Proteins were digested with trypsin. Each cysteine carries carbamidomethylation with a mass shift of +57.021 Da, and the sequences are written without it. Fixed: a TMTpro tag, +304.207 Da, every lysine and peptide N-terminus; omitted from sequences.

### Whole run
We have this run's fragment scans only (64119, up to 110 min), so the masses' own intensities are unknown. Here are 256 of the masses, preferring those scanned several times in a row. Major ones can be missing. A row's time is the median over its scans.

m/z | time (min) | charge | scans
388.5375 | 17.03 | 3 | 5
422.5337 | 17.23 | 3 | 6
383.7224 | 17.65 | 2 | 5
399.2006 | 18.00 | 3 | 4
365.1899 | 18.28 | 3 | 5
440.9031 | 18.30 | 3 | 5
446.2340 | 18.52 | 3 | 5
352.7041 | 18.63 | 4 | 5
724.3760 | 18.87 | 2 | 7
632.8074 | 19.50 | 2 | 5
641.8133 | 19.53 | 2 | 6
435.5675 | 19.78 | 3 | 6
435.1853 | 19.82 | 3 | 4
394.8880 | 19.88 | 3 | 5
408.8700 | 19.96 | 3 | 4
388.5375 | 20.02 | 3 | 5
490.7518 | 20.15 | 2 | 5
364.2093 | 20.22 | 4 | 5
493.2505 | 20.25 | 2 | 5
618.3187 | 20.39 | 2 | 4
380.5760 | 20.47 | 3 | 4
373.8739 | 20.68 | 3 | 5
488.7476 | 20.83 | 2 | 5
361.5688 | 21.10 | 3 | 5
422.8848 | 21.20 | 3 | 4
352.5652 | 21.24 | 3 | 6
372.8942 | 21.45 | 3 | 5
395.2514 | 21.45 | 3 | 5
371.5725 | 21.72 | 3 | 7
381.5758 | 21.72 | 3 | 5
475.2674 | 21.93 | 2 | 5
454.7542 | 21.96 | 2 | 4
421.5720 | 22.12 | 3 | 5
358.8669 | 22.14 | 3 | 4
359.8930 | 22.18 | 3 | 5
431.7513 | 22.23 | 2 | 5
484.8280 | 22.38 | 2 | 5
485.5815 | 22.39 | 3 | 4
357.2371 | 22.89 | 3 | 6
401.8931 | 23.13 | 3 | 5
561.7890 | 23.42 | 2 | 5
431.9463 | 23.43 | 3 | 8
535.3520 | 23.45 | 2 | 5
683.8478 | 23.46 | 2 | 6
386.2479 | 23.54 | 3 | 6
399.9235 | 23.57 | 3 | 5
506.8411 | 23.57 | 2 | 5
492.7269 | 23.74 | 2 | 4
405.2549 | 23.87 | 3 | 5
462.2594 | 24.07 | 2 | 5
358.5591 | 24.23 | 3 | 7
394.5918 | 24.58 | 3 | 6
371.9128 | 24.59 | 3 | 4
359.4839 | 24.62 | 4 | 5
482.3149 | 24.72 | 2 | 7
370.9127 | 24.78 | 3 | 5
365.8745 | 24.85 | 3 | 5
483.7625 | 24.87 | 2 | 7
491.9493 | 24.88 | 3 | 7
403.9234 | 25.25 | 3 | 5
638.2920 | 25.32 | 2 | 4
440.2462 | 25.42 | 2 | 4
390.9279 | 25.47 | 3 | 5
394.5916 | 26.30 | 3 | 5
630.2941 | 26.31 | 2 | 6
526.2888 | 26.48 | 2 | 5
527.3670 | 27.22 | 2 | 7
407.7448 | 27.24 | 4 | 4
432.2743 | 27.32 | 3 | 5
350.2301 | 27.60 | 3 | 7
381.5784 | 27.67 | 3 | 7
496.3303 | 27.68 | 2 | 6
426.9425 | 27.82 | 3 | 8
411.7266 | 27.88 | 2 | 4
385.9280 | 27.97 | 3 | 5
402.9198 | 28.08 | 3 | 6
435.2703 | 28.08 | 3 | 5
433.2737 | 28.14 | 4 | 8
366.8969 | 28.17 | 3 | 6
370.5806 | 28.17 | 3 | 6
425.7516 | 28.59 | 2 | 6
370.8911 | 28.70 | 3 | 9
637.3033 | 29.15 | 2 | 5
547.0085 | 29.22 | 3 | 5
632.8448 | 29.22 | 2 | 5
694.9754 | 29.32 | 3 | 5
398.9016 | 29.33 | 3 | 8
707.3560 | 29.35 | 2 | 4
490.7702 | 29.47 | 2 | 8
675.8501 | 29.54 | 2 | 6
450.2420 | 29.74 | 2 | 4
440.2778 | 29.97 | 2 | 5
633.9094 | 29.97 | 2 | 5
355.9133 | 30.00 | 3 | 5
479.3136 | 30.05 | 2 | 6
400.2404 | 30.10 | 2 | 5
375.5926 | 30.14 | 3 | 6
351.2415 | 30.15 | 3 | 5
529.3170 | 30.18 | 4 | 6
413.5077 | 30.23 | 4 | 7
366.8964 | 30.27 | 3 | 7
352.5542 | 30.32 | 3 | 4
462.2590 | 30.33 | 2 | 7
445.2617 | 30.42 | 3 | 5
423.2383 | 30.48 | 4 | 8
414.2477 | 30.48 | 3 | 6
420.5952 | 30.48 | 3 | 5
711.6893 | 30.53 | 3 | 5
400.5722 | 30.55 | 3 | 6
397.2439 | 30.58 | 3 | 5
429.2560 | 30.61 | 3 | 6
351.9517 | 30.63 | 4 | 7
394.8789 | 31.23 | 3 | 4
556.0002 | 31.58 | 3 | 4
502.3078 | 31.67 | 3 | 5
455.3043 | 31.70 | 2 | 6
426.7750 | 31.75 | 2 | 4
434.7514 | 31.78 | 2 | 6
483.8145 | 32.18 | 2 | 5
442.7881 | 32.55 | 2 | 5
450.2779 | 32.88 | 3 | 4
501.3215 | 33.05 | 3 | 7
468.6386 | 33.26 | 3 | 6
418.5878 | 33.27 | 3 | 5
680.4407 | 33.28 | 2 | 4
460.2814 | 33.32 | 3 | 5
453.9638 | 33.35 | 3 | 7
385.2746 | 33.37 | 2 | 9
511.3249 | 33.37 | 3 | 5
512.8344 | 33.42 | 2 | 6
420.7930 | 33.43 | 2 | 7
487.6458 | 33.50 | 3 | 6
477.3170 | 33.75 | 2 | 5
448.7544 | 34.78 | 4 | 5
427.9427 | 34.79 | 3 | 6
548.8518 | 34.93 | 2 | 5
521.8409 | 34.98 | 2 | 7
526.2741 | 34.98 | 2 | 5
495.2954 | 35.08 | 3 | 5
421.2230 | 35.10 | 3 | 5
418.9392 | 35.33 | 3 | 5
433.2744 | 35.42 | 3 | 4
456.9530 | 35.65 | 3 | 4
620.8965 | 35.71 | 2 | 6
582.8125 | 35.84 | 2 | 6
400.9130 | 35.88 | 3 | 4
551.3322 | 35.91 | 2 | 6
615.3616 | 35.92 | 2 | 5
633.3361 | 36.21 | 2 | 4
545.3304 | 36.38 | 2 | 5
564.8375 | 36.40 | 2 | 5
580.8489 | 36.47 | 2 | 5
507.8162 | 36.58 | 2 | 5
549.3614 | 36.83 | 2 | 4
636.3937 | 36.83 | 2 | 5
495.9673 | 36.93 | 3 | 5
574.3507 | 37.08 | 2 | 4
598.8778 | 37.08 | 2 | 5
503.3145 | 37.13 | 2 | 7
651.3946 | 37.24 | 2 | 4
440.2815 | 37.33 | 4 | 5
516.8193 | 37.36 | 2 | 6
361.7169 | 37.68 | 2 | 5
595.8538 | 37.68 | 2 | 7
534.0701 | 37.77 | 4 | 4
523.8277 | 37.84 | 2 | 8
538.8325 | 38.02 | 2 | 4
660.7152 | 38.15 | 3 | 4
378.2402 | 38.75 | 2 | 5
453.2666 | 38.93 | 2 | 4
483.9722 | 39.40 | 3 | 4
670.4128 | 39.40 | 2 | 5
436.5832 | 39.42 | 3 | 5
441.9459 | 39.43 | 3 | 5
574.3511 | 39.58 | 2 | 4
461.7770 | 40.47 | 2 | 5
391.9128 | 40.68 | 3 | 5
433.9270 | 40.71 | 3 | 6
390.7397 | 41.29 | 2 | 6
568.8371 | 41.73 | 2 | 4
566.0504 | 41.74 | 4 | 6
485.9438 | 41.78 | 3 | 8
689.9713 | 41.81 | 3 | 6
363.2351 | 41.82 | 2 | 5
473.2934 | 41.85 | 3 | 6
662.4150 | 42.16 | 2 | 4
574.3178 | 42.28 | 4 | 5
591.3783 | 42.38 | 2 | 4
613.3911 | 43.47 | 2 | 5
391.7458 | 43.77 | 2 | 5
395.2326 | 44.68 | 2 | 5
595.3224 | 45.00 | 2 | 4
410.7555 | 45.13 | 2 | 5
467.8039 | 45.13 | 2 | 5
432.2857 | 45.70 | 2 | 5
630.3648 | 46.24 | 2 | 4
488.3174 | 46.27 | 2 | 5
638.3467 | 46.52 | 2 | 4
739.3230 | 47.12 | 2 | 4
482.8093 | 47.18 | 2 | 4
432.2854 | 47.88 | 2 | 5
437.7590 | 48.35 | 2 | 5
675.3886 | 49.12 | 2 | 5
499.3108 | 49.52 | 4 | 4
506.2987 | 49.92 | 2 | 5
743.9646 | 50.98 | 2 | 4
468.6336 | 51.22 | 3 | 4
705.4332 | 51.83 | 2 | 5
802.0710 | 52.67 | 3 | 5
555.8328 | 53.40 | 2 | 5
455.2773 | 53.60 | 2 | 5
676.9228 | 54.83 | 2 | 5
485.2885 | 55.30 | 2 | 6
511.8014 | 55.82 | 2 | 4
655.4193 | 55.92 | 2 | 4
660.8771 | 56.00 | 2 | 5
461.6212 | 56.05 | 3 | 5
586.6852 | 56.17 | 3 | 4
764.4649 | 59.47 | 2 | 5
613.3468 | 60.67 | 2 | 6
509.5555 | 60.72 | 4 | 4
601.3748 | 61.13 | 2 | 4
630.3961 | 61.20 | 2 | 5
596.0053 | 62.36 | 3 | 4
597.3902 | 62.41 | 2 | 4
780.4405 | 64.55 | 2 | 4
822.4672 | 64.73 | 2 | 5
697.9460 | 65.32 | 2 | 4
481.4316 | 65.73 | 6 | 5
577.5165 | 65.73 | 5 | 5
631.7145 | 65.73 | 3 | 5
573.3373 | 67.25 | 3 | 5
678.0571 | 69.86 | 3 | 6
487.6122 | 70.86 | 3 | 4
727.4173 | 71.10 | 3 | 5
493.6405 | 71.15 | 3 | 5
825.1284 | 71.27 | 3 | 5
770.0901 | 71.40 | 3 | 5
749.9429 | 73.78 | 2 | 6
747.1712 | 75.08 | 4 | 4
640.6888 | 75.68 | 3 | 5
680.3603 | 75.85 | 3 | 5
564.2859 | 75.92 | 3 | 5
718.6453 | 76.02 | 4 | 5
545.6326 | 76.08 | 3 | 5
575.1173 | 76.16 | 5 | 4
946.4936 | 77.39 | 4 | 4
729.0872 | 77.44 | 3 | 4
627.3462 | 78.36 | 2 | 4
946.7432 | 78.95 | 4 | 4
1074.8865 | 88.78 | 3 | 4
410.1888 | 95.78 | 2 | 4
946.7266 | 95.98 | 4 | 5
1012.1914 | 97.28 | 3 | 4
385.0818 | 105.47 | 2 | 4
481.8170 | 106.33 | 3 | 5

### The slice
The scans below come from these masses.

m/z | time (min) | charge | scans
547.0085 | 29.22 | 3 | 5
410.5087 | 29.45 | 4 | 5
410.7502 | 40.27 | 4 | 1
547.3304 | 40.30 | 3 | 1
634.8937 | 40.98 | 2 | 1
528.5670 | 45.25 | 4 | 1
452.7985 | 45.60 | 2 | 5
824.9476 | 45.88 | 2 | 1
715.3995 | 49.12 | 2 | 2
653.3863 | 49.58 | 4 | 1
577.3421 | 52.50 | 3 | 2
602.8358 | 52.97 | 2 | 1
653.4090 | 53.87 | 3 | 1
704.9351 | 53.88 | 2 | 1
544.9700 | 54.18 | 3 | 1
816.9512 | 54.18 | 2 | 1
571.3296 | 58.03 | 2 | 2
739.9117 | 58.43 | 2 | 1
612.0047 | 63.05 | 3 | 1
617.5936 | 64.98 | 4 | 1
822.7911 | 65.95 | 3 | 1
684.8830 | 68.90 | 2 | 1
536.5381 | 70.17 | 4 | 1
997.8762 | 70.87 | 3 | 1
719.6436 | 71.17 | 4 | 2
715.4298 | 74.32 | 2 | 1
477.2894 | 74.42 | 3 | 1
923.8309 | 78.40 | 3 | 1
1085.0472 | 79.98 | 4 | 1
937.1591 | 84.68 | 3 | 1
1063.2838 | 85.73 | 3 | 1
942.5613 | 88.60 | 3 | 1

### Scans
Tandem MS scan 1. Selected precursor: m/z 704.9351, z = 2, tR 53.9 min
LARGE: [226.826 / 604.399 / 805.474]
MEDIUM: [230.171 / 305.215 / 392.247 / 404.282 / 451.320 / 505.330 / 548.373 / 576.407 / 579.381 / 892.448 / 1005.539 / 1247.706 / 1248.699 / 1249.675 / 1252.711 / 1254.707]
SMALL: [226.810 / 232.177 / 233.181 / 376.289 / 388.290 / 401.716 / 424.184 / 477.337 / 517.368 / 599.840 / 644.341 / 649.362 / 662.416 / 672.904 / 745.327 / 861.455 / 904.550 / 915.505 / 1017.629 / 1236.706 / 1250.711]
Shortlist:
1) SINPLEK (low)
Marked peaks:
* 305.215 = cleaved tag
* 392.247 = b1
* 451.320 = y1
* 477.337 = a2
* 505.330 = b2
* 904.550 = y5
* 1017.629 = y6

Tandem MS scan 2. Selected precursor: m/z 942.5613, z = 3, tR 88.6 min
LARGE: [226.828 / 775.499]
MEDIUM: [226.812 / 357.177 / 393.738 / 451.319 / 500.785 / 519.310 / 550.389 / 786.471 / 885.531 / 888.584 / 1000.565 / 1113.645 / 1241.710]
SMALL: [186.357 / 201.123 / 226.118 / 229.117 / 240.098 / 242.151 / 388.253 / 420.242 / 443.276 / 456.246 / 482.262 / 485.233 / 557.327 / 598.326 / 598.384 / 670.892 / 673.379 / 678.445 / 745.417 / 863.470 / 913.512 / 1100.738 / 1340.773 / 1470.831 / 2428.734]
Shortlist:
1) DVPGLVDLQVEQQVLIPQVK (very high)
Marked peaks:
* 201.123 = int DL-CO
* 226.118 = int PQ
* 229.117 = int DL
* 242.151 = int LQ
* 357.177 = int DLQ
* 388.253 = y4^2
* 420.242 = b1
* 451.319 = y1
* 456.246 = int VDLQ
* 482.262 = int PGLVD
* 485.233 = int QVEQ
* 519.310 = b2
* 550.389 = y2
* 673.379 = b4
* 678.445 = y3
* 775.499 = y4
* 786.471 = b5
* 885.531 = b6
* 888.584 = y5
* 1000.565 = b7
* 1100.738 = y7
* 1113.645 = b8
* 1241.710 = b9
* 1340.773 = b10

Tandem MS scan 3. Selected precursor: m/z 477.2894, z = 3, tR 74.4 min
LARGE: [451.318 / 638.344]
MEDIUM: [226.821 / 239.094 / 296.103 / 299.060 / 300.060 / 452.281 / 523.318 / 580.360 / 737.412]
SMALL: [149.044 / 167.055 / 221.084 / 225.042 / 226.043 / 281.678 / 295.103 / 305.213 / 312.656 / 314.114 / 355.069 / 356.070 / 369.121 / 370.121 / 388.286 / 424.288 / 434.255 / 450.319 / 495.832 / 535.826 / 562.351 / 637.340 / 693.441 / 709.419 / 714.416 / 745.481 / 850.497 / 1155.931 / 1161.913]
Shortlist:
1) FADVLEK (very high)
Marked peaks:
* 281.678 = y2-H2O^2
* 305.213 = cleaved tag
* 424.288 = a1
* 451.318 = y1
* 452.281 = b1
* 523.318 = b2
* 562.351 = y2-H2O
* 580.360 = y2
* 638.344 = b3
* 693.441 = y3
* 709.419 = a4
* 737.412 = b4
* 850.497 = b5

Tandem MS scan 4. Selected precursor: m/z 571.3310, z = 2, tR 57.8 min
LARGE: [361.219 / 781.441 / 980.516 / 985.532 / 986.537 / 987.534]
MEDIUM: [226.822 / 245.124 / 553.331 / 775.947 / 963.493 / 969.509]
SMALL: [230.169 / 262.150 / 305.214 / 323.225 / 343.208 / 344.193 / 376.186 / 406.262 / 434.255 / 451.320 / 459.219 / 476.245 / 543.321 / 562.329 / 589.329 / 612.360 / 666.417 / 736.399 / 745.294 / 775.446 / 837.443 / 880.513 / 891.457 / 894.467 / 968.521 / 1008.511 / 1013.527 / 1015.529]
Shortlist:
1) TFIDVSR (very high)
Marked peaks:
* 245.124 = y2-NH3
* 262.150 = y2
* 305.214 = cleaved tag
* 343.208 = y3-H2O
* 344.193 = y3-NH3
* 361.219 = y3
* 376.186 = int FID
* 406.262 = b1
* 459.219 = y4-NH3
* 476.245 = y4
* 553.331 = b2
* 562.329 = parent-H2O^2
* 589.329 = y5
* 666.417 = b3
* 736.399 = y6
* 781.441 = b4
* 880.513 = b5

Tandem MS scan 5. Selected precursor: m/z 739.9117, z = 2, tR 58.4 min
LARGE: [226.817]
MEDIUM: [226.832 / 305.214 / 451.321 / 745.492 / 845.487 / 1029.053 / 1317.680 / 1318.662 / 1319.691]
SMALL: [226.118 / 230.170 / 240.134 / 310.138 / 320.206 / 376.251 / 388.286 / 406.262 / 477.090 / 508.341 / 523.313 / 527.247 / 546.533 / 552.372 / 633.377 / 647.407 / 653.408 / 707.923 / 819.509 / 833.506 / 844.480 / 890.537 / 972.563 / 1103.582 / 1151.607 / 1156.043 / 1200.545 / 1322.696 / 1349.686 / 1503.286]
Shortlist:
1) AFSTDAMK (very low)
Marked peaks:
* 305.214 = cleaved tag
* 376.251 = b1
* 451.321 = y1
* 523.313 = b2
* 653.408 = y3
* 1103.582 = y7

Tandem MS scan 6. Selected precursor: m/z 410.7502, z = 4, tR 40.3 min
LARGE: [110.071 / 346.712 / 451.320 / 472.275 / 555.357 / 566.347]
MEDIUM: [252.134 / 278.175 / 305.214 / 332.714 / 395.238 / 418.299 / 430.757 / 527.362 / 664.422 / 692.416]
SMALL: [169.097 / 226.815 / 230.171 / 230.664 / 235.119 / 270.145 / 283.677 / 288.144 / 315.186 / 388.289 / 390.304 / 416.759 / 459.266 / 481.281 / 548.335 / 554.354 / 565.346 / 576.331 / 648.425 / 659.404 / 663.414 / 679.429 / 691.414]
Shortlist:
1) IHHPATLDK (very high)
Marked peaks:
* 110.071 = immonium H
* 169.097 = int PA
* 235.119 = int HP
* 252.134 = int PAT-H2O
* 270.145 = int PAT
* 283.677 = y2^2
* 305.214 = cleaved tag
* 346.712 = b3^2
* 390.304 = a1
* 395.238 = b4^2
* 418.299 = b1
* 430.757 = b5^2
* 451.320 = y1
* 472.275 = b6-H2O^2
* 481.281 = b6^2
* 527.362 = a2
* 548.335 = y2-H2O
* 555.357 = b2
* 566.347 = y2
* 664.422 = a3
* 679.429 = y3
* 692.416 = b3

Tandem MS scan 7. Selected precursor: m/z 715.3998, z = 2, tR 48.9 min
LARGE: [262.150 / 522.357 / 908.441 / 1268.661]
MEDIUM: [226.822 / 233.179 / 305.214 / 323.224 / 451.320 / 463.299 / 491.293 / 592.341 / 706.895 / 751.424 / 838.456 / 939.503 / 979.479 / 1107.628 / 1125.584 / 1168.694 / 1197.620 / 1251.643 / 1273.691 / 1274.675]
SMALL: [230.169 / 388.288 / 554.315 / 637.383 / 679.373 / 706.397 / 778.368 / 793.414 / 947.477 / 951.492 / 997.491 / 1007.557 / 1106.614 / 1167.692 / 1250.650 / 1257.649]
Shortlist:
1) WTSNDAK (very high)
Marked peaks:
* 305.214 = cleaved tag
* 451.320 = y1
* 463.299 = a1
* 491.293 = b1
* 522.357 = y2
* 592.341 = b2
* 637.383 = y3
* 679.373 = b3
* 706.397 = parent-H2O^2
* 706.895 = parent-H2O^2+i
* 751.424 = y4
* 793.414 = b4
* 838.456 = y5
* 908.441 = b5
* 939.503 = y6
* 979.479 = b6

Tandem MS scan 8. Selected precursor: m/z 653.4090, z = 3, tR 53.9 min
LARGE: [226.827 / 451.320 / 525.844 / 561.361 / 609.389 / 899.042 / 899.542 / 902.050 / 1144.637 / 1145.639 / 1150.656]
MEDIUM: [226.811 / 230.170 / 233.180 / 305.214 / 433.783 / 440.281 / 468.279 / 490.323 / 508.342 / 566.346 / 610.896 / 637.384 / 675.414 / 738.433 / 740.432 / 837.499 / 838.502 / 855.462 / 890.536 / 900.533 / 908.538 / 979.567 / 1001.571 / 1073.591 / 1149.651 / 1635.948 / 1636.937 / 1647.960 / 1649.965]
Shortlist:
1) KEIAAVETGK (very high)
Marked peaks:
* 305.214 = cleaved tag
* 433.783 = b2^2
* 451.320 = y1
* 490.323 = b3^2
* 508.342 = y2
* 525.844 = b4^2
* 561.361 = b5^2
* 609.389 = y3
* 610.896 = b6^2
* 675.414 = b7^2
* 738.433 = y4
* 837.499 = y5
* 890.536 = y6-H2O
* 908.538 = y6
* 979.567 = y7

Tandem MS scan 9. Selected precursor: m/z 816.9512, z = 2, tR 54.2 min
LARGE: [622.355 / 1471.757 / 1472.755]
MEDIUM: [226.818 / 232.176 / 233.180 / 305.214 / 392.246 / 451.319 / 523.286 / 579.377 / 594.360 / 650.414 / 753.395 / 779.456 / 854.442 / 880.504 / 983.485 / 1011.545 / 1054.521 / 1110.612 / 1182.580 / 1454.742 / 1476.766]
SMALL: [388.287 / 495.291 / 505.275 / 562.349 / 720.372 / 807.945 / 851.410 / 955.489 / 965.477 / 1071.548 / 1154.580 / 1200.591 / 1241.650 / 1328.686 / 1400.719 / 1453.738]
Shortlist:
1) SMVMTEAQK (very high)
Marked peaks:
* 305.214 = cleaved tag
* 392.246 = b1
* 451.319 = y1
* 495.291 = a2
* 505.275 = b2-H2O
* 523.286 = b2
* 562.349 = y2-NH3
* 579.377 = y2
* 594.360 = a3
* 622.355 = b3
* 650.414 = y3
* 753.395 = b4
* 779.456 = y4
* 807.945 = parent-H2O^2
* 854.442 = b5
* 880.504 = y5
* 955.489 = a6
* 965.477 = b6-H2O
* 983.485 = b6
* 1011.545 = y6
* 1054.521 = b7
* 1110.612 = y7
* 1154.580 = a8
* 1182.580 = b8
* 1241.650 = y8

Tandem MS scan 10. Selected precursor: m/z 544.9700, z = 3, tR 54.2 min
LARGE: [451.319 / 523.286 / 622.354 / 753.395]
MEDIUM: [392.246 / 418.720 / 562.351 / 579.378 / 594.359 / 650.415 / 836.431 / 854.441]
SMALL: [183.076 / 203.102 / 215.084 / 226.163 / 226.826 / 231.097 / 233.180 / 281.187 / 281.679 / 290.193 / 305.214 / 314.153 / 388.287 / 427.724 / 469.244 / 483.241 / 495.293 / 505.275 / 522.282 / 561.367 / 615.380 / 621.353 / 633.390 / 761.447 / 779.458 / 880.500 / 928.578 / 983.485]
Same neutral mass as scan 9, in a different charge state and at about the same time. The peaks in common include that scan's b4, b5, b6, y1, y2, y3, y4 and y5.
Shortlist:
1) SMVMTEAQK (very high)
Marked peaks:
* 203.102 = int TE-CO
* 226.163 = y1^2
* 231.097 = int TE
* 281.679 = y2-NH3^2
* 290.193 = y2^2
* 305.214 = cleaved tag
* 392.246 = b1
* 451.319 = y1
* 495.293 = a2
* 505.275 = b2-H2O
* 523.286 = b2
* 561.367 = y2-H2O
* 562.351 = y2-NH3
* 579.378 = y2
* 594.359 = a3
* 622.354 = b3
* 633.390 = y3-NH3
* 650.415 = y3
* 753.395 = b4
* 761.447 = y4-H2O
* 779.458 = y4
* 836.431 = b5-H2O
* 854.441 = b5
* 880.500 = y5
* 983.485 = b6

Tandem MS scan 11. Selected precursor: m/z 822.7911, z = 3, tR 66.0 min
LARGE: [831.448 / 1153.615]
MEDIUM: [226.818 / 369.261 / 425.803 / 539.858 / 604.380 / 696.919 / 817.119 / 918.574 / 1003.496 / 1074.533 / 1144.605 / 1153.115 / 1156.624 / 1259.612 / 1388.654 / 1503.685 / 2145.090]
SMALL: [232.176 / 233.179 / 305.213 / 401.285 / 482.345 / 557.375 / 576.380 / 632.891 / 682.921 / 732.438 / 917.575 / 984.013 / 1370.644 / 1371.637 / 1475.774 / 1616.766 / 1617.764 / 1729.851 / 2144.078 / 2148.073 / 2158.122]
Shortlist:
1) KLLDEGQAGDNCGVLLR (very high)
Marked peaks:
* 305.213 = cleaved tag
* 369.261 = b1^2
* 401.285 = y3
* 425.803 = b2^2
* 482.345 = b3^2
* 539.858 = b4^2
* 557.375 = y5
* 604.380 = b5^2
* 632.891 = b6^2
* 696.919 = b7^2
* 732.438 = b8^2
* 817.119 = parent-NH3^3
* 831.448 = y7
* 984.013 = b13^2
* 1003.496 = y9
* 1074.533 = y10
* 1259.612 = y12
* 1370.644 = y13-H2O
* 1371.637 = y13-NH3
* 1388.654 = y13
* 1503.685 = y14
* 1616.766 = y15
* 1617.764 = y15+i
* 1729.851 = y16

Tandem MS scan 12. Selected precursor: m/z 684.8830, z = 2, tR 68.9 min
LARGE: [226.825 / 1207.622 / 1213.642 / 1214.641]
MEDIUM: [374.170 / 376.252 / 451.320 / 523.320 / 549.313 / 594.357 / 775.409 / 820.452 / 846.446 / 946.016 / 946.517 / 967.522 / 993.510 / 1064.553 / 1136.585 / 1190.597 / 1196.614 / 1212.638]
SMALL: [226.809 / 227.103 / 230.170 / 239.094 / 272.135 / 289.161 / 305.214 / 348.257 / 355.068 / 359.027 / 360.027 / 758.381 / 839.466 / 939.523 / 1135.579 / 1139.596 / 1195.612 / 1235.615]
Shortlist:
1) AFAPEFINR (very high)
Marked peaks:
* 272.135 = y2-NH3
* 289.161 = y2
* 305.214 = cleaved tag
* 348.257 = a1
* 374.170 = int PEF
* 376.252 = b1
* 523.320 = b2
* 549.313 = y4
* 594.357 = b3
* 758.381 = y6-NH3
* 775.409 = y6
* 820.452 = b5
* 846.446 = y7
* 939.523 = a6
* 967.522 = b6
* 993.510 = y8

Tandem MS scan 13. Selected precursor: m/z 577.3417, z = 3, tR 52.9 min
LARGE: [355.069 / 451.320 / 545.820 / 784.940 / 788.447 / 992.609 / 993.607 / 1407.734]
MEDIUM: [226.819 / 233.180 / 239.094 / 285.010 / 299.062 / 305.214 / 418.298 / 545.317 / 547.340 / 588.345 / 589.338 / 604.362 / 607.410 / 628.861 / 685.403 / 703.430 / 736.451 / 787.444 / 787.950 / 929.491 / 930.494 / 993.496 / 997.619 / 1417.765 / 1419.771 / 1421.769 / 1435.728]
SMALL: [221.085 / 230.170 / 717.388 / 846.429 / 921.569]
Shortlist:
1) KFEEGGLVSR (high)
Marked peaks:
* 305.214 = cleaved tag
* 588.345 = y6
* 628.861 = b6^2
* 685.403 = b7^2
* 717.388 = y7
* 846.429 = y8
* 993.496 = y9

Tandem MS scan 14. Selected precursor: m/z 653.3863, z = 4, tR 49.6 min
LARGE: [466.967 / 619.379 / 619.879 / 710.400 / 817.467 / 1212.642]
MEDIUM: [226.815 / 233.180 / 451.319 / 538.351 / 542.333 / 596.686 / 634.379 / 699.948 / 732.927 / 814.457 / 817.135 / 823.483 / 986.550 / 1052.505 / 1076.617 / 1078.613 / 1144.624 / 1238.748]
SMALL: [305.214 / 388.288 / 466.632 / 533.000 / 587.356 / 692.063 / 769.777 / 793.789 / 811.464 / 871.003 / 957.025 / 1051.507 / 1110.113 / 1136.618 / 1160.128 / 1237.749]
Shortlist:
1) NKKDPEYLGDSK (very high)
Marked peaks:
* 305.214 = cleaved tag
* 451.319 = y1
* 466.967 = b4^3
* 538.351 = y2
* 542.333 = b6^3
* 596.686 = b7^3
* 634.379 = b8^3
* 699.948 = b4^2
* 710.400 = y4
* 823.483 = y5
* 986.550 = y6
* 1212.642 = y8

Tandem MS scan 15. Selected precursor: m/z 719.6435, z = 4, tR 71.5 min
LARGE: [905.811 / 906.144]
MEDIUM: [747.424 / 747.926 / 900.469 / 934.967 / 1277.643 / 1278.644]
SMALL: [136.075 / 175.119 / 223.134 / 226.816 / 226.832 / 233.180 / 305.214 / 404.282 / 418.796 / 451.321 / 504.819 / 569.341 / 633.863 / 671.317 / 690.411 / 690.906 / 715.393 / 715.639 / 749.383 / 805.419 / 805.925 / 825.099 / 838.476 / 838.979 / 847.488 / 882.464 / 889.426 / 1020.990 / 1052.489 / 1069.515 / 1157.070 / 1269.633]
Shortlist:
1) VKGDEELGGISIYAFNENRR (very high)
Marked peaks:
* 136.075 = immonium Y
* 175.119 = y1
* 223.134 = y3^2
* 305.214 = cleaved tag
* 404.282 = b1
* 418.796 = b2^2
* 504.819 = b4^2
* 569.341 = b5^2
* 633.863 = b6^2
* 671.317 = y5-NH3
* 715.393 = parent-NH3^4
* 715.639 = parent-NH3^4+i
* 747.424 = b9^2
* 747.926 = b9^2+i
* 805.419 = y14^2
* 805.925 = y14^2+i
* 838.476 = b11-H2O^2
* 838.979 = b11-H2O^2+i
* 847.488 = b11^2
* 889.426 = y7-NH3
* 1052.489 = y8-NH3
* 1069.515 = y8
* 1269.633 = y10

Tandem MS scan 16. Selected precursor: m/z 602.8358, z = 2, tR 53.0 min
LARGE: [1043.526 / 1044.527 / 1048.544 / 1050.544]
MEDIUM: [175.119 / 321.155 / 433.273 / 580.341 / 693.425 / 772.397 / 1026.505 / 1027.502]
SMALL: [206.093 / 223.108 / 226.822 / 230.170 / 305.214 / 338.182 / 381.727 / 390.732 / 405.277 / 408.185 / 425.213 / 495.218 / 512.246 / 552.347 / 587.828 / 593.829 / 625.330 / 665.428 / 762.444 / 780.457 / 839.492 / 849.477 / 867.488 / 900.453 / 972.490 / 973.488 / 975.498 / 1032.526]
Shortlist:
1) QFISSYR (very high)
Marked peaks:
* 175.119 = y1
* 305.214 = cleaved tag
* 321.155 = y2-NH3
* 338.182 = y2
* 405.277 = a1
* 408.185 = y3-NH3
* 425.213 = y3
* 433.273 = b1
* 495.218 = y4-NH3
* 512.246 = y4
* 552.347 = a2
* 580.341 = b2
* 593.829 = parent-H2O^2
* 625.330 = y5
* 665.428 = a3
* 693.425 = b3
* 762.444 = b4-H2O
* 772.397 = y6
* 780.457 = b4
* 839.492 = a5
* 849.477 = b5-H2O
* 867.488 = b5

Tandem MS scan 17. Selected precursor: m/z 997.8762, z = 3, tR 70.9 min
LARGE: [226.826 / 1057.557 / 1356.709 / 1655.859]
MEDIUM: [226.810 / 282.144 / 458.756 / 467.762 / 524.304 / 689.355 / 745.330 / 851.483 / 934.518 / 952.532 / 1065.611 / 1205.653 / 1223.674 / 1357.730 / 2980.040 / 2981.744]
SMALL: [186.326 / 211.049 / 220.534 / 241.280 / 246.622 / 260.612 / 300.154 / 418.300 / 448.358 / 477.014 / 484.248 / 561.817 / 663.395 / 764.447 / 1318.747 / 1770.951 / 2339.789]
Shortlist:
1) ISGTTSTIGTLPTTPTTPGTIPSGVSSR (high)
Marked peaks:
* 282.144 = int PTT-H2O
* 300.154 = int PTT
* 418.300 = b1
* 663.395 = b4
* 689.355 = y7
* 764.447 = b5
* 851.483 = b6
* 934.518 = b7-H2O
* 952.532 = b7
* 1057.557 = y11
* 1065.611 = b8
* 1205.653 = b10-H2O
* 1223.674 = b10
* 1318.747 = b11-H2O
* 1356.709 = y14
* 1655.859 = y17

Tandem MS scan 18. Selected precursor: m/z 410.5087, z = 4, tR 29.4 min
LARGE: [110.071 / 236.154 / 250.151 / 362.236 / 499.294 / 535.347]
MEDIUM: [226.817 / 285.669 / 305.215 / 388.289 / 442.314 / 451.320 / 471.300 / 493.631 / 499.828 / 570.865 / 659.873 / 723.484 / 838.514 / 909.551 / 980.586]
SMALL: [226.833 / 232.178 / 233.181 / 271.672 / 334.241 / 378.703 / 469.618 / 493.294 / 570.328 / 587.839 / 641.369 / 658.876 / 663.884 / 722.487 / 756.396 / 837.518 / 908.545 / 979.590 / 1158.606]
Shortlist:
1) GHAADKK (very high)
Marked peaks:
* 110.071 = immonium H
* 250.151 = b2^2
* 285.669 = b3^2
* 305.215 = cleaved tag
* 334.241 = a1
* 362.236 = b1
* 378.703 = b5^2
* 442.314 = y2^2
* 451.320 = y1
* 471.300 = a2
* 499.294 = b2
* 499.828 = y3^2
* 535.347 = y4^2
* 570.328 = b3
* 570.865 = y5^2
* 641.369 = b4
* 756.396 = b5

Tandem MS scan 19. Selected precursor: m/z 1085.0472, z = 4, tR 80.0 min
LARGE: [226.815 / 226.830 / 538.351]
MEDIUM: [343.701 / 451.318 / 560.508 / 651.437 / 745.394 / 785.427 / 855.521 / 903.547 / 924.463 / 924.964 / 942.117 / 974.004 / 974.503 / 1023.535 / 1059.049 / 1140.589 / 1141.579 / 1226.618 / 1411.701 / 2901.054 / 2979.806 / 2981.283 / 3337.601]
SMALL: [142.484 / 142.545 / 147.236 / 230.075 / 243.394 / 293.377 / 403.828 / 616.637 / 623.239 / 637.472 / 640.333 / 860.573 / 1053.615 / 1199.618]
Shortlist:
1) VTLLGDYAHTHGYDVVAYGNTGTQAQTDNDGFLSK (high)
Marked peaks:
* 451.318 = y1
* 538.351 = y2
* 616.637 = b14^3
* 651.437 = y3
* 785.427 = b12^2
* 855.521 = y5
* 903.547 = b6
* 924.463 = b14^2
* 924.964 = b14^2+i
* 974.004 = b15^2
* 974.503 = b15^2+i
* 1023.535 = b16^2
* 1059.049 = b17^2
* 1140.589 = b18^2
* 1199.618 = y8
* 1411.701 = y10-NH3

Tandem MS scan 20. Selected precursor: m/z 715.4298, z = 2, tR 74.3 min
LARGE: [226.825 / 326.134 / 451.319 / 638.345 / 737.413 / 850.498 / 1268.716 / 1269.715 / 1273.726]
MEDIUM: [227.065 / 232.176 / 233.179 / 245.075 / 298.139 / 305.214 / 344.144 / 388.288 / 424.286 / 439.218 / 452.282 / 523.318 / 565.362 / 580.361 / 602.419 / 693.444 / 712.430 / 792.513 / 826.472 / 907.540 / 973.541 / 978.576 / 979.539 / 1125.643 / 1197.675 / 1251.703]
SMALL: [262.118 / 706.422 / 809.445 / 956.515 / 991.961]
The same neutral mass as scan 3, at another charge and at about the same time. Shared peaks include that scan's b1, b2, b3, b4, b5, y1, y2 and y3.
Shortlist:
1) FADVLEK (very high)
Marked peaks:
* 305.214 = cleaved tag
* 424.286 = a1
* 451.319 = y1
* 452.282 = b1
* 523.318 = b2
* 580.361 = y2
* 638.345 = b3
* 693.444 = y3
* 706.422 = parent-H2O^2
* 737.413 = b4
* 792.513 = y4
* 850.498 = b5
* 907.540 = y5
* 978.576 = y6
* 979.539 = b6

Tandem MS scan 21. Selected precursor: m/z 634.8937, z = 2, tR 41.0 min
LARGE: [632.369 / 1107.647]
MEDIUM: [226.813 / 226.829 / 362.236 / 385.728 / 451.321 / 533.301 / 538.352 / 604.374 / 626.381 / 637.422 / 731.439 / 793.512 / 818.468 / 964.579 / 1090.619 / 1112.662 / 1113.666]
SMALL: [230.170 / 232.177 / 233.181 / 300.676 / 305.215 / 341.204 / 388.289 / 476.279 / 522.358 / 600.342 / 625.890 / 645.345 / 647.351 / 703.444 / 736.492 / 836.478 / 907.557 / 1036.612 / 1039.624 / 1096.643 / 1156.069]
Shortlist:
1) GNGVVSK (very high)
Marked peaks:
* 305.215 = cleaved tag
* 362.236 = b1
* 451.321 = y1
* 476.279 = b2
* 533.301 = b3
* 538.352 = y2
* 604.374 = a4
* 625.890 = parent-H2O^2
* 626.381 = parent-NH3^2
* 632.369 = b4
* 637.422 = y3
* 703.444 = a5
* 731.439 = b5
* 736.492 = y4
* 793.512 = y5
* 818.468 = b6
* 907.557 = y6

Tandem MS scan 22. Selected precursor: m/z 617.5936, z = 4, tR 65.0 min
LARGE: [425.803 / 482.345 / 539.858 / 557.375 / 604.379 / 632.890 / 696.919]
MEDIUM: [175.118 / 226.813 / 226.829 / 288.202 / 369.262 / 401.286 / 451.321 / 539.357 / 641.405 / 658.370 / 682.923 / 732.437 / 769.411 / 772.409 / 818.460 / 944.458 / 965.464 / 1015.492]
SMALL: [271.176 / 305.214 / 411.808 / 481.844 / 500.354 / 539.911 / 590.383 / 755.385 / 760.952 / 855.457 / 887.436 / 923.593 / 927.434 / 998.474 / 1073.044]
Shortlist:
1) KLLDEGQAGDNCGVLLR at M+1 (low)
2) KLLDEGQAGDN[+0.9840]CGVLLR (very low)
Marked peaks, assuming the first:
* 175.118 = y1
* 271.176 = y2-NH3
* 288.202 = y2
* 305.214 = cleaved tag
* 369.262 = b1^2
* 401.286 = y3
* 425.803 = b2^2
* 482.345 = b3^2
* 500.354 = y4
* 539.858 = b4^2
* 557.375 = y5
* 604.379 = b5^2
* 632.890 = b6^2
* 696.919 = b7^2
* 732.437 = b8^2
* 760.952 = b9^2
* 818.460 = b10^2

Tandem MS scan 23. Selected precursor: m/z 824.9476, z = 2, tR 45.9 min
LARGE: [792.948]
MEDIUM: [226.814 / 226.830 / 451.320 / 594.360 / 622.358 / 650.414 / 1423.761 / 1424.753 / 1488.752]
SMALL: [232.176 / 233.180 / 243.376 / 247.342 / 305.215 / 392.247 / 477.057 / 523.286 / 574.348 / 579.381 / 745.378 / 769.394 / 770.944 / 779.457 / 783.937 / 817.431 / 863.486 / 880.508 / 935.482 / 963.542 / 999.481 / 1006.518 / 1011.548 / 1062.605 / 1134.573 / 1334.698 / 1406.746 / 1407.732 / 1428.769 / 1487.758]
Compared with scan 10, the neutral mass is about 15.99 Da heavier. The peaks in common include scan 10's b1, b2, b3, y1, y2, y3, y4 and y5. Shifted by that mass: that scan's b4 to 769.394, b6 to 999.481.
Shortlist:
1) SMVM[+15.9949]TEAQK (very high)
Marked peaks:
* 305.215 = cleaved tag
* 392.247 = b1
* 451.320 = y1
* 523.286 = b2
* 579.381 = y2
* 594.360 = a3
* 622.358 = b3
* 650.414 = y3
* 769.394 = b4
* 779.457 = y4
* 792.948 = parent-CH4SO^2
* 863.486 = y5-NH3
* 880.508 = y5
* 935.482 = b6-CH4SO
* 963.542 = y6-CH4SO
* 999.481 = b6
* 1006.518 = b7-CH4SO
* 1062.605 = y7-CH4SO
* 1134.573 = b8-CH4SO

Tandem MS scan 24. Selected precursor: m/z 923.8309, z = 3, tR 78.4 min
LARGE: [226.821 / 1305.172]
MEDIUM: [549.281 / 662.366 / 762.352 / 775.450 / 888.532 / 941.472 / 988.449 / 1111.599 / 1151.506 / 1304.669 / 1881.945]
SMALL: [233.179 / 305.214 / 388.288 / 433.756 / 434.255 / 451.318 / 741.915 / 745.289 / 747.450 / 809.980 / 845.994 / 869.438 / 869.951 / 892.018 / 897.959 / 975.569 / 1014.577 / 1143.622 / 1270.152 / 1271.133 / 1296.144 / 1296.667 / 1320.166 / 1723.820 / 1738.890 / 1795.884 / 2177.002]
Shortlist:
1) EDLLISGPGKYPEYNFYR (very high)
Marked peaks:
* 305.214 = cleaved tag
* 434.255 = b1
* 549.281 = b2
* 662.366 = b3
* 747.450 = a4
* 762.352 = y5
* 775.450 = b4
* 809.980 = b10^2
* 869.438 = y11^2
* 888.532 = b5
* 897.959 = y12^2
* 941.472 = y13^2
* 975.569 = b6
* 988.449 = y7
* 1014.577 = b7-H2O
* 1151.506 = y8
* 1881.945 = y13

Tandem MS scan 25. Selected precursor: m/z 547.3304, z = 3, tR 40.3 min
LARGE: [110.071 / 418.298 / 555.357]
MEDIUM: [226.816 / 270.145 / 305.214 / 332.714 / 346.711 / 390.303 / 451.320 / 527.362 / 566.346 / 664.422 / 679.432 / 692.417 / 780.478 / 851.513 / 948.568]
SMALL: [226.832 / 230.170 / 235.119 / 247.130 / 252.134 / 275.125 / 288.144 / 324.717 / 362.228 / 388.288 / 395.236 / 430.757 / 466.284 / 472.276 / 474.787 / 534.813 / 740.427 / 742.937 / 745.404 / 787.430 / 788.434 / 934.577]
Same neutral mass as scan 6, in a different charge state and at about the same time. Shared peaks include that scan's b2, b3, b3^2, b4^2, b5^2, y1, y2 and y3.
Shortlist:
1) IHHPATLDK (very high)
Marked peaks:
* 110.071 = immonium H
* 235.119 = int HP
* 247.130 = int HH-CO
* 252.134 = int PAT-H2O
* 270.145 = int PAT
* 275.125 = int HH
* 305.214 = cleaved tag
* 346.711 = b3^2
* 390.303 = a1
* 395.236 = b4^2
* 418.298 = b1
* 430.757 = b5^2
* 451.320 = y1
* 472.276 = b6-H2O^2
* 474.787 = y6^2
* 527.362 = a2
* 555.357 = b2
* 566.346 = y2
* 664.422 = a3
* 679.432 = y3
* 692.417 = b3
* 780.478 = y4
* 851.513 = y5
* 948.568 = y6

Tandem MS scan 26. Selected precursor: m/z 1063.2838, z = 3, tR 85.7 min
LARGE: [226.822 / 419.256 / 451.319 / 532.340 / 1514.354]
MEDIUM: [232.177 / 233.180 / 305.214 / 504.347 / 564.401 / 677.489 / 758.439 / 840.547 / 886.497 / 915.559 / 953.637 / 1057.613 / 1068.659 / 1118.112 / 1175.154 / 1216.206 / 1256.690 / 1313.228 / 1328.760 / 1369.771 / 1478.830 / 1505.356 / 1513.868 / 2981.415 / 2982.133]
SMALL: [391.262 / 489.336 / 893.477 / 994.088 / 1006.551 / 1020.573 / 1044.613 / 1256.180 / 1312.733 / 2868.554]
Shortlist:
1) NLPEGATLTASQAEKDLYLLK (very high)
Marked peaks:
* 305.214 = cleaved tag
* 391.262 = a1
* 419.256 = b1
* 451.319 = y1
* 504.347 = a2
* 532.340 = b2
* 564.401 = y2
* 677.489 = y3
* 758.439 = b4
* 840.547 = y4
* 886.497 = b6
* 953.637 = y5
* 994.088 = y12^2
* 1044.613 = y13^2
* 1057.613 = parent-NH3^3
* 1068.659 = y6
* 1118.112 = b16^2
* 1256.180 = b18^2
* 1256.690 = b18^2+i
* 1312.733 = b19^2
* 1313.228 = b19^2+i
* 1328.760 = y19^2

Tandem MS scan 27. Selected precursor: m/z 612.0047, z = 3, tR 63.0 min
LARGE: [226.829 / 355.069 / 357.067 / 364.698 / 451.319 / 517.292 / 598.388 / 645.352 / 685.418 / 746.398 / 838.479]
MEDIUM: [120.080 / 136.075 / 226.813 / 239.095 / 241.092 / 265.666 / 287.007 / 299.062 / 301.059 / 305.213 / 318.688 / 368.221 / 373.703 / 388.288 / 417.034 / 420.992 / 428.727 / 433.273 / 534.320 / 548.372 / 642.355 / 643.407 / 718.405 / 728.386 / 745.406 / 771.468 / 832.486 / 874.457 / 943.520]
Shortlist:
1) PDQTQQFSFK (very high)
Marked peaks:
* 120.080 = immonium F
* 305.213 = cleaved tag
* 451.319 = y1
* 517.292 = b2
* 598.388 = y2
* 645.352 = b3
* 685.418 = y3
* 718.405 = a4
* 728.386 = b4-H2O
* 746.398 = b4
* 832.486 = y4
* 874.457 = b5
* 943.520 = y5-NH3

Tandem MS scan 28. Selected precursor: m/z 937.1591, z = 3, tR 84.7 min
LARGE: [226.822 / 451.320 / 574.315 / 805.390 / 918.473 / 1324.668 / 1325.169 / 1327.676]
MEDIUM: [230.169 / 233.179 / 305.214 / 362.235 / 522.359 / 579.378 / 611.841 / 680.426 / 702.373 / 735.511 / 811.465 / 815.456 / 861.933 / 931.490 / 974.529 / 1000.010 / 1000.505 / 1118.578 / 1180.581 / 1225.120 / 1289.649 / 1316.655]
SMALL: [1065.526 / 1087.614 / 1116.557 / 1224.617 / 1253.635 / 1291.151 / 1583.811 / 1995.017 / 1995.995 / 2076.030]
Shortlist:
1) GDYQGAYKDFAAM[+15.9949]STQK (low)
Marked peaks:
* 305.214 = cleaved tag
* 362.235 = b1
* 451.320 = y1
* 579.378 = y2
* 680.426 = y3
* 931.490 = parent-NH3^3
* 1065.526 = b14^2
* 1224.617 = y16^2
* 1225.120 = y16^2+i

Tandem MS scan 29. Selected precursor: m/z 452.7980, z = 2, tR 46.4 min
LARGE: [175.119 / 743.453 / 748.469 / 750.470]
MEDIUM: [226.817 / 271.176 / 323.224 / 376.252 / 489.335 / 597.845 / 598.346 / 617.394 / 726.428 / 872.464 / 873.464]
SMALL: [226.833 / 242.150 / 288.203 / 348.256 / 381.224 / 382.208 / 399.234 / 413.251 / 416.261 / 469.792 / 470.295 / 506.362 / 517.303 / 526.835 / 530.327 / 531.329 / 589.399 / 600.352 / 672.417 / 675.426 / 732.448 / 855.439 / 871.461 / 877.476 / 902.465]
Shortlist: unassigned

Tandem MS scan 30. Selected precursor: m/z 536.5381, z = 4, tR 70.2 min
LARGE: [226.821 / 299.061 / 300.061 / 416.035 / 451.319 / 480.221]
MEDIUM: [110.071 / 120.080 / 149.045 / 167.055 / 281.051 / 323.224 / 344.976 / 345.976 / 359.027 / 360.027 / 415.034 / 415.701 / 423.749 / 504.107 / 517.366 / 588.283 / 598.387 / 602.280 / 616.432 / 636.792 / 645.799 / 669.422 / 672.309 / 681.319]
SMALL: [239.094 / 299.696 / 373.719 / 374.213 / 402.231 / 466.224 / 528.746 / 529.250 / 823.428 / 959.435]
Shortlist:
1) HASDDEPFSALAFK (very high)
Marked peaks:
* 110.071 = immonium H
* 120.080 = immonium F
* 299.696 = y2^2
* 415.701 = b5^2
* 451.319 = y1
* 480.221 = b6^2
* 528.746 = b7^2
* 529.250 = b7^2+i
* 598.387 = y2
* 602.280 = b8^2
* 636.792 = b9-H2O^2
* 645.799 = b9^2
* 669.422 = y3
* 672.309 = b10-H2O^2
* 681.319 = b10^2
* 959.435 = b6

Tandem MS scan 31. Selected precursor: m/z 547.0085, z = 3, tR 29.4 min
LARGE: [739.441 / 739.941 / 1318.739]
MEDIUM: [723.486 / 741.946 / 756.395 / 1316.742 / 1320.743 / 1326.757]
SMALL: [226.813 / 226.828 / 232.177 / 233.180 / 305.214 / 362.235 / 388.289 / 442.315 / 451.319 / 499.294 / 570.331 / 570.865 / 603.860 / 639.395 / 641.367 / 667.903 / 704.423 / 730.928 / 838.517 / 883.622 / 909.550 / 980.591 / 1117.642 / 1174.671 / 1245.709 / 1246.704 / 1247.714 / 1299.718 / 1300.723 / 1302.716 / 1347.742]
The same neutral mass as scan 18, at another charge and at about the same time. Shared peaks include scan 18's b1, b2, b3, b4, b5, y1, y2^2 and y5^2.
Shortlist:
1) GHAADKK (high)
Marked peaks:
* 305.214 = cleaved tag
* 362.235 = b1
* 442.315 = y2^2
* 451.319 = y1
* 499.294 = b2
* 570.331 = b3
* 570.865 = y5^2
* 639.395 = y6^2
* 641.367 = b4
* 756.395 = b5
* 883.622 = y2

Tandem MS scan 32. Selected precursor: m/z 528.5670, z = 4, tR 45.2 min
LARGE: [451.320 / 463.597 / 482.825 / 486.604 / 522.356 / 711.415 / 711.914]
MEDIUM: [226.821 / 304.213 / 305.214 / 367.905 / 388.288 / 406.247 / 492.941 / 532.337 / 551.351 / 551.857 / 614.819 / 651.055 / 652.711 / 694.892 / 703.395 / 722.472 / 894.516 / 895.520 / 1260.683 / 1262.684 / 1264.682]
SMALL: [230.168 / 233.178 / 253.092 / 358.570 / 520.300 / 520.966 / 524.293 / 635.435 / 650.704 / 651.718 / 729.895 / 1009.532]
Shortlist:
1) NIKHDGDSLAK at M+1 (very high)
Marked peaks:
* 253.092 = int HD
* 305.214 = cleaved tag
* 367.905 = b4^3
* 406.247 = b5^3
* 451.320 = y1
* 463.597 = b7^3
* 482.825 = b3^2
* 522.356 = y2
* 532.337 = b2
* 551.351 = b4^2
* 551.857 = b4^2+i
* 635.435 = y3
* 694.892 = b7^2
* 722.472 = y4
* 729.895 = b8-NH3^2
* 894.516 = y6
* 895.520 = y6+i

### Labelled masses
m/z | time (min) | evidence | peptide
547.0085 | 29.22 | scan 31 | GHAADKK
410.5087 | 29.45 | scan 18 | GHAADKK
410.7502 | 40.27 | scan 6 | IHHPATLDK
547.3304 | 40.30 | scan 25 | IHHPATLDK
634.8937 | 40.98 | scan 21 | GNGVVSK
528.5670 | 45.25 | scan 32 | NIKHDGDSLAK at M+1
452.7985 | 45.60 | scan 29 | unlabelled
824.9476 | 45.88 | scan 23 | SMVM[+15.9949]TEAQK
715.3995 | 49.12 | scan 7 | WTSNDAK
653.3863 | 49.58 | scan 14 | NKKDPEYLGDSK
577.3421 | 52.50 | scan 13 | KFEEGGLVSR
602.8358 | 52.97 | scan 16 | QFISSYR
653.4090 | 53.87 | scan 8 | KEIAAVETGK
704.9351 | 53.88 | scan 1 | SINPLEK (only a guess)
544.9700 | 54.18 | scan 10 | SMVMTEAQK
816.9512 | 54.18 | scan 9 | SMVMTEAQK
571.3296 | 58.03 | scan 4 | TFIDVSR
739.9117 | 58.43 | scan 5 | AFSTDAMK (only a guess)
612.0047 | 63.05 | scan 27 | PDQTQQFSFK
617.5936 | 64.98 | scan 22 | KLLDEGQAGDNCGVLLR at M+1 (uncertain)
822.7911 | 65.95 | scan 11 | KLLDEGQAGDNCGVLLR
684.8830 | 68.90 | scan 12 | AFAPEFINR
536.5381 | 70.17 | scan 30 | HASDDEPFSALAFK
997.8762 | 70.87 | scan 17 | ISGTTSTIGTLPTTPTTPGTIPSGVSSR
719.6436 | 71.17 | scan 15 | VKGDEELGGISIYAFNENRR
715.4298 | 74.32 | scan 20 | FADVLEK
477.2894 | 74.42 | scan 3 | FADVLEK
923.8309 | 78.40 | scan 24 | EDLLISGPGKYPEYNFYR
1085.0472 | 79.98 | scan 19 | VTLLGDYAHTHGYDVVAYGNTGTQAQTDNDGFLSK
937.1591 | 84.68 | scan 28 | GDYQGAYKDFAAM[+15.9949]STQK (only a guess)
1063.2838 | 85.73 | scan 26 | NLPEGATLTASQAEKDLYLLK
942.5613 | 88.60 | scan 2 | DVPGLVDLQVEQQVLIPQVK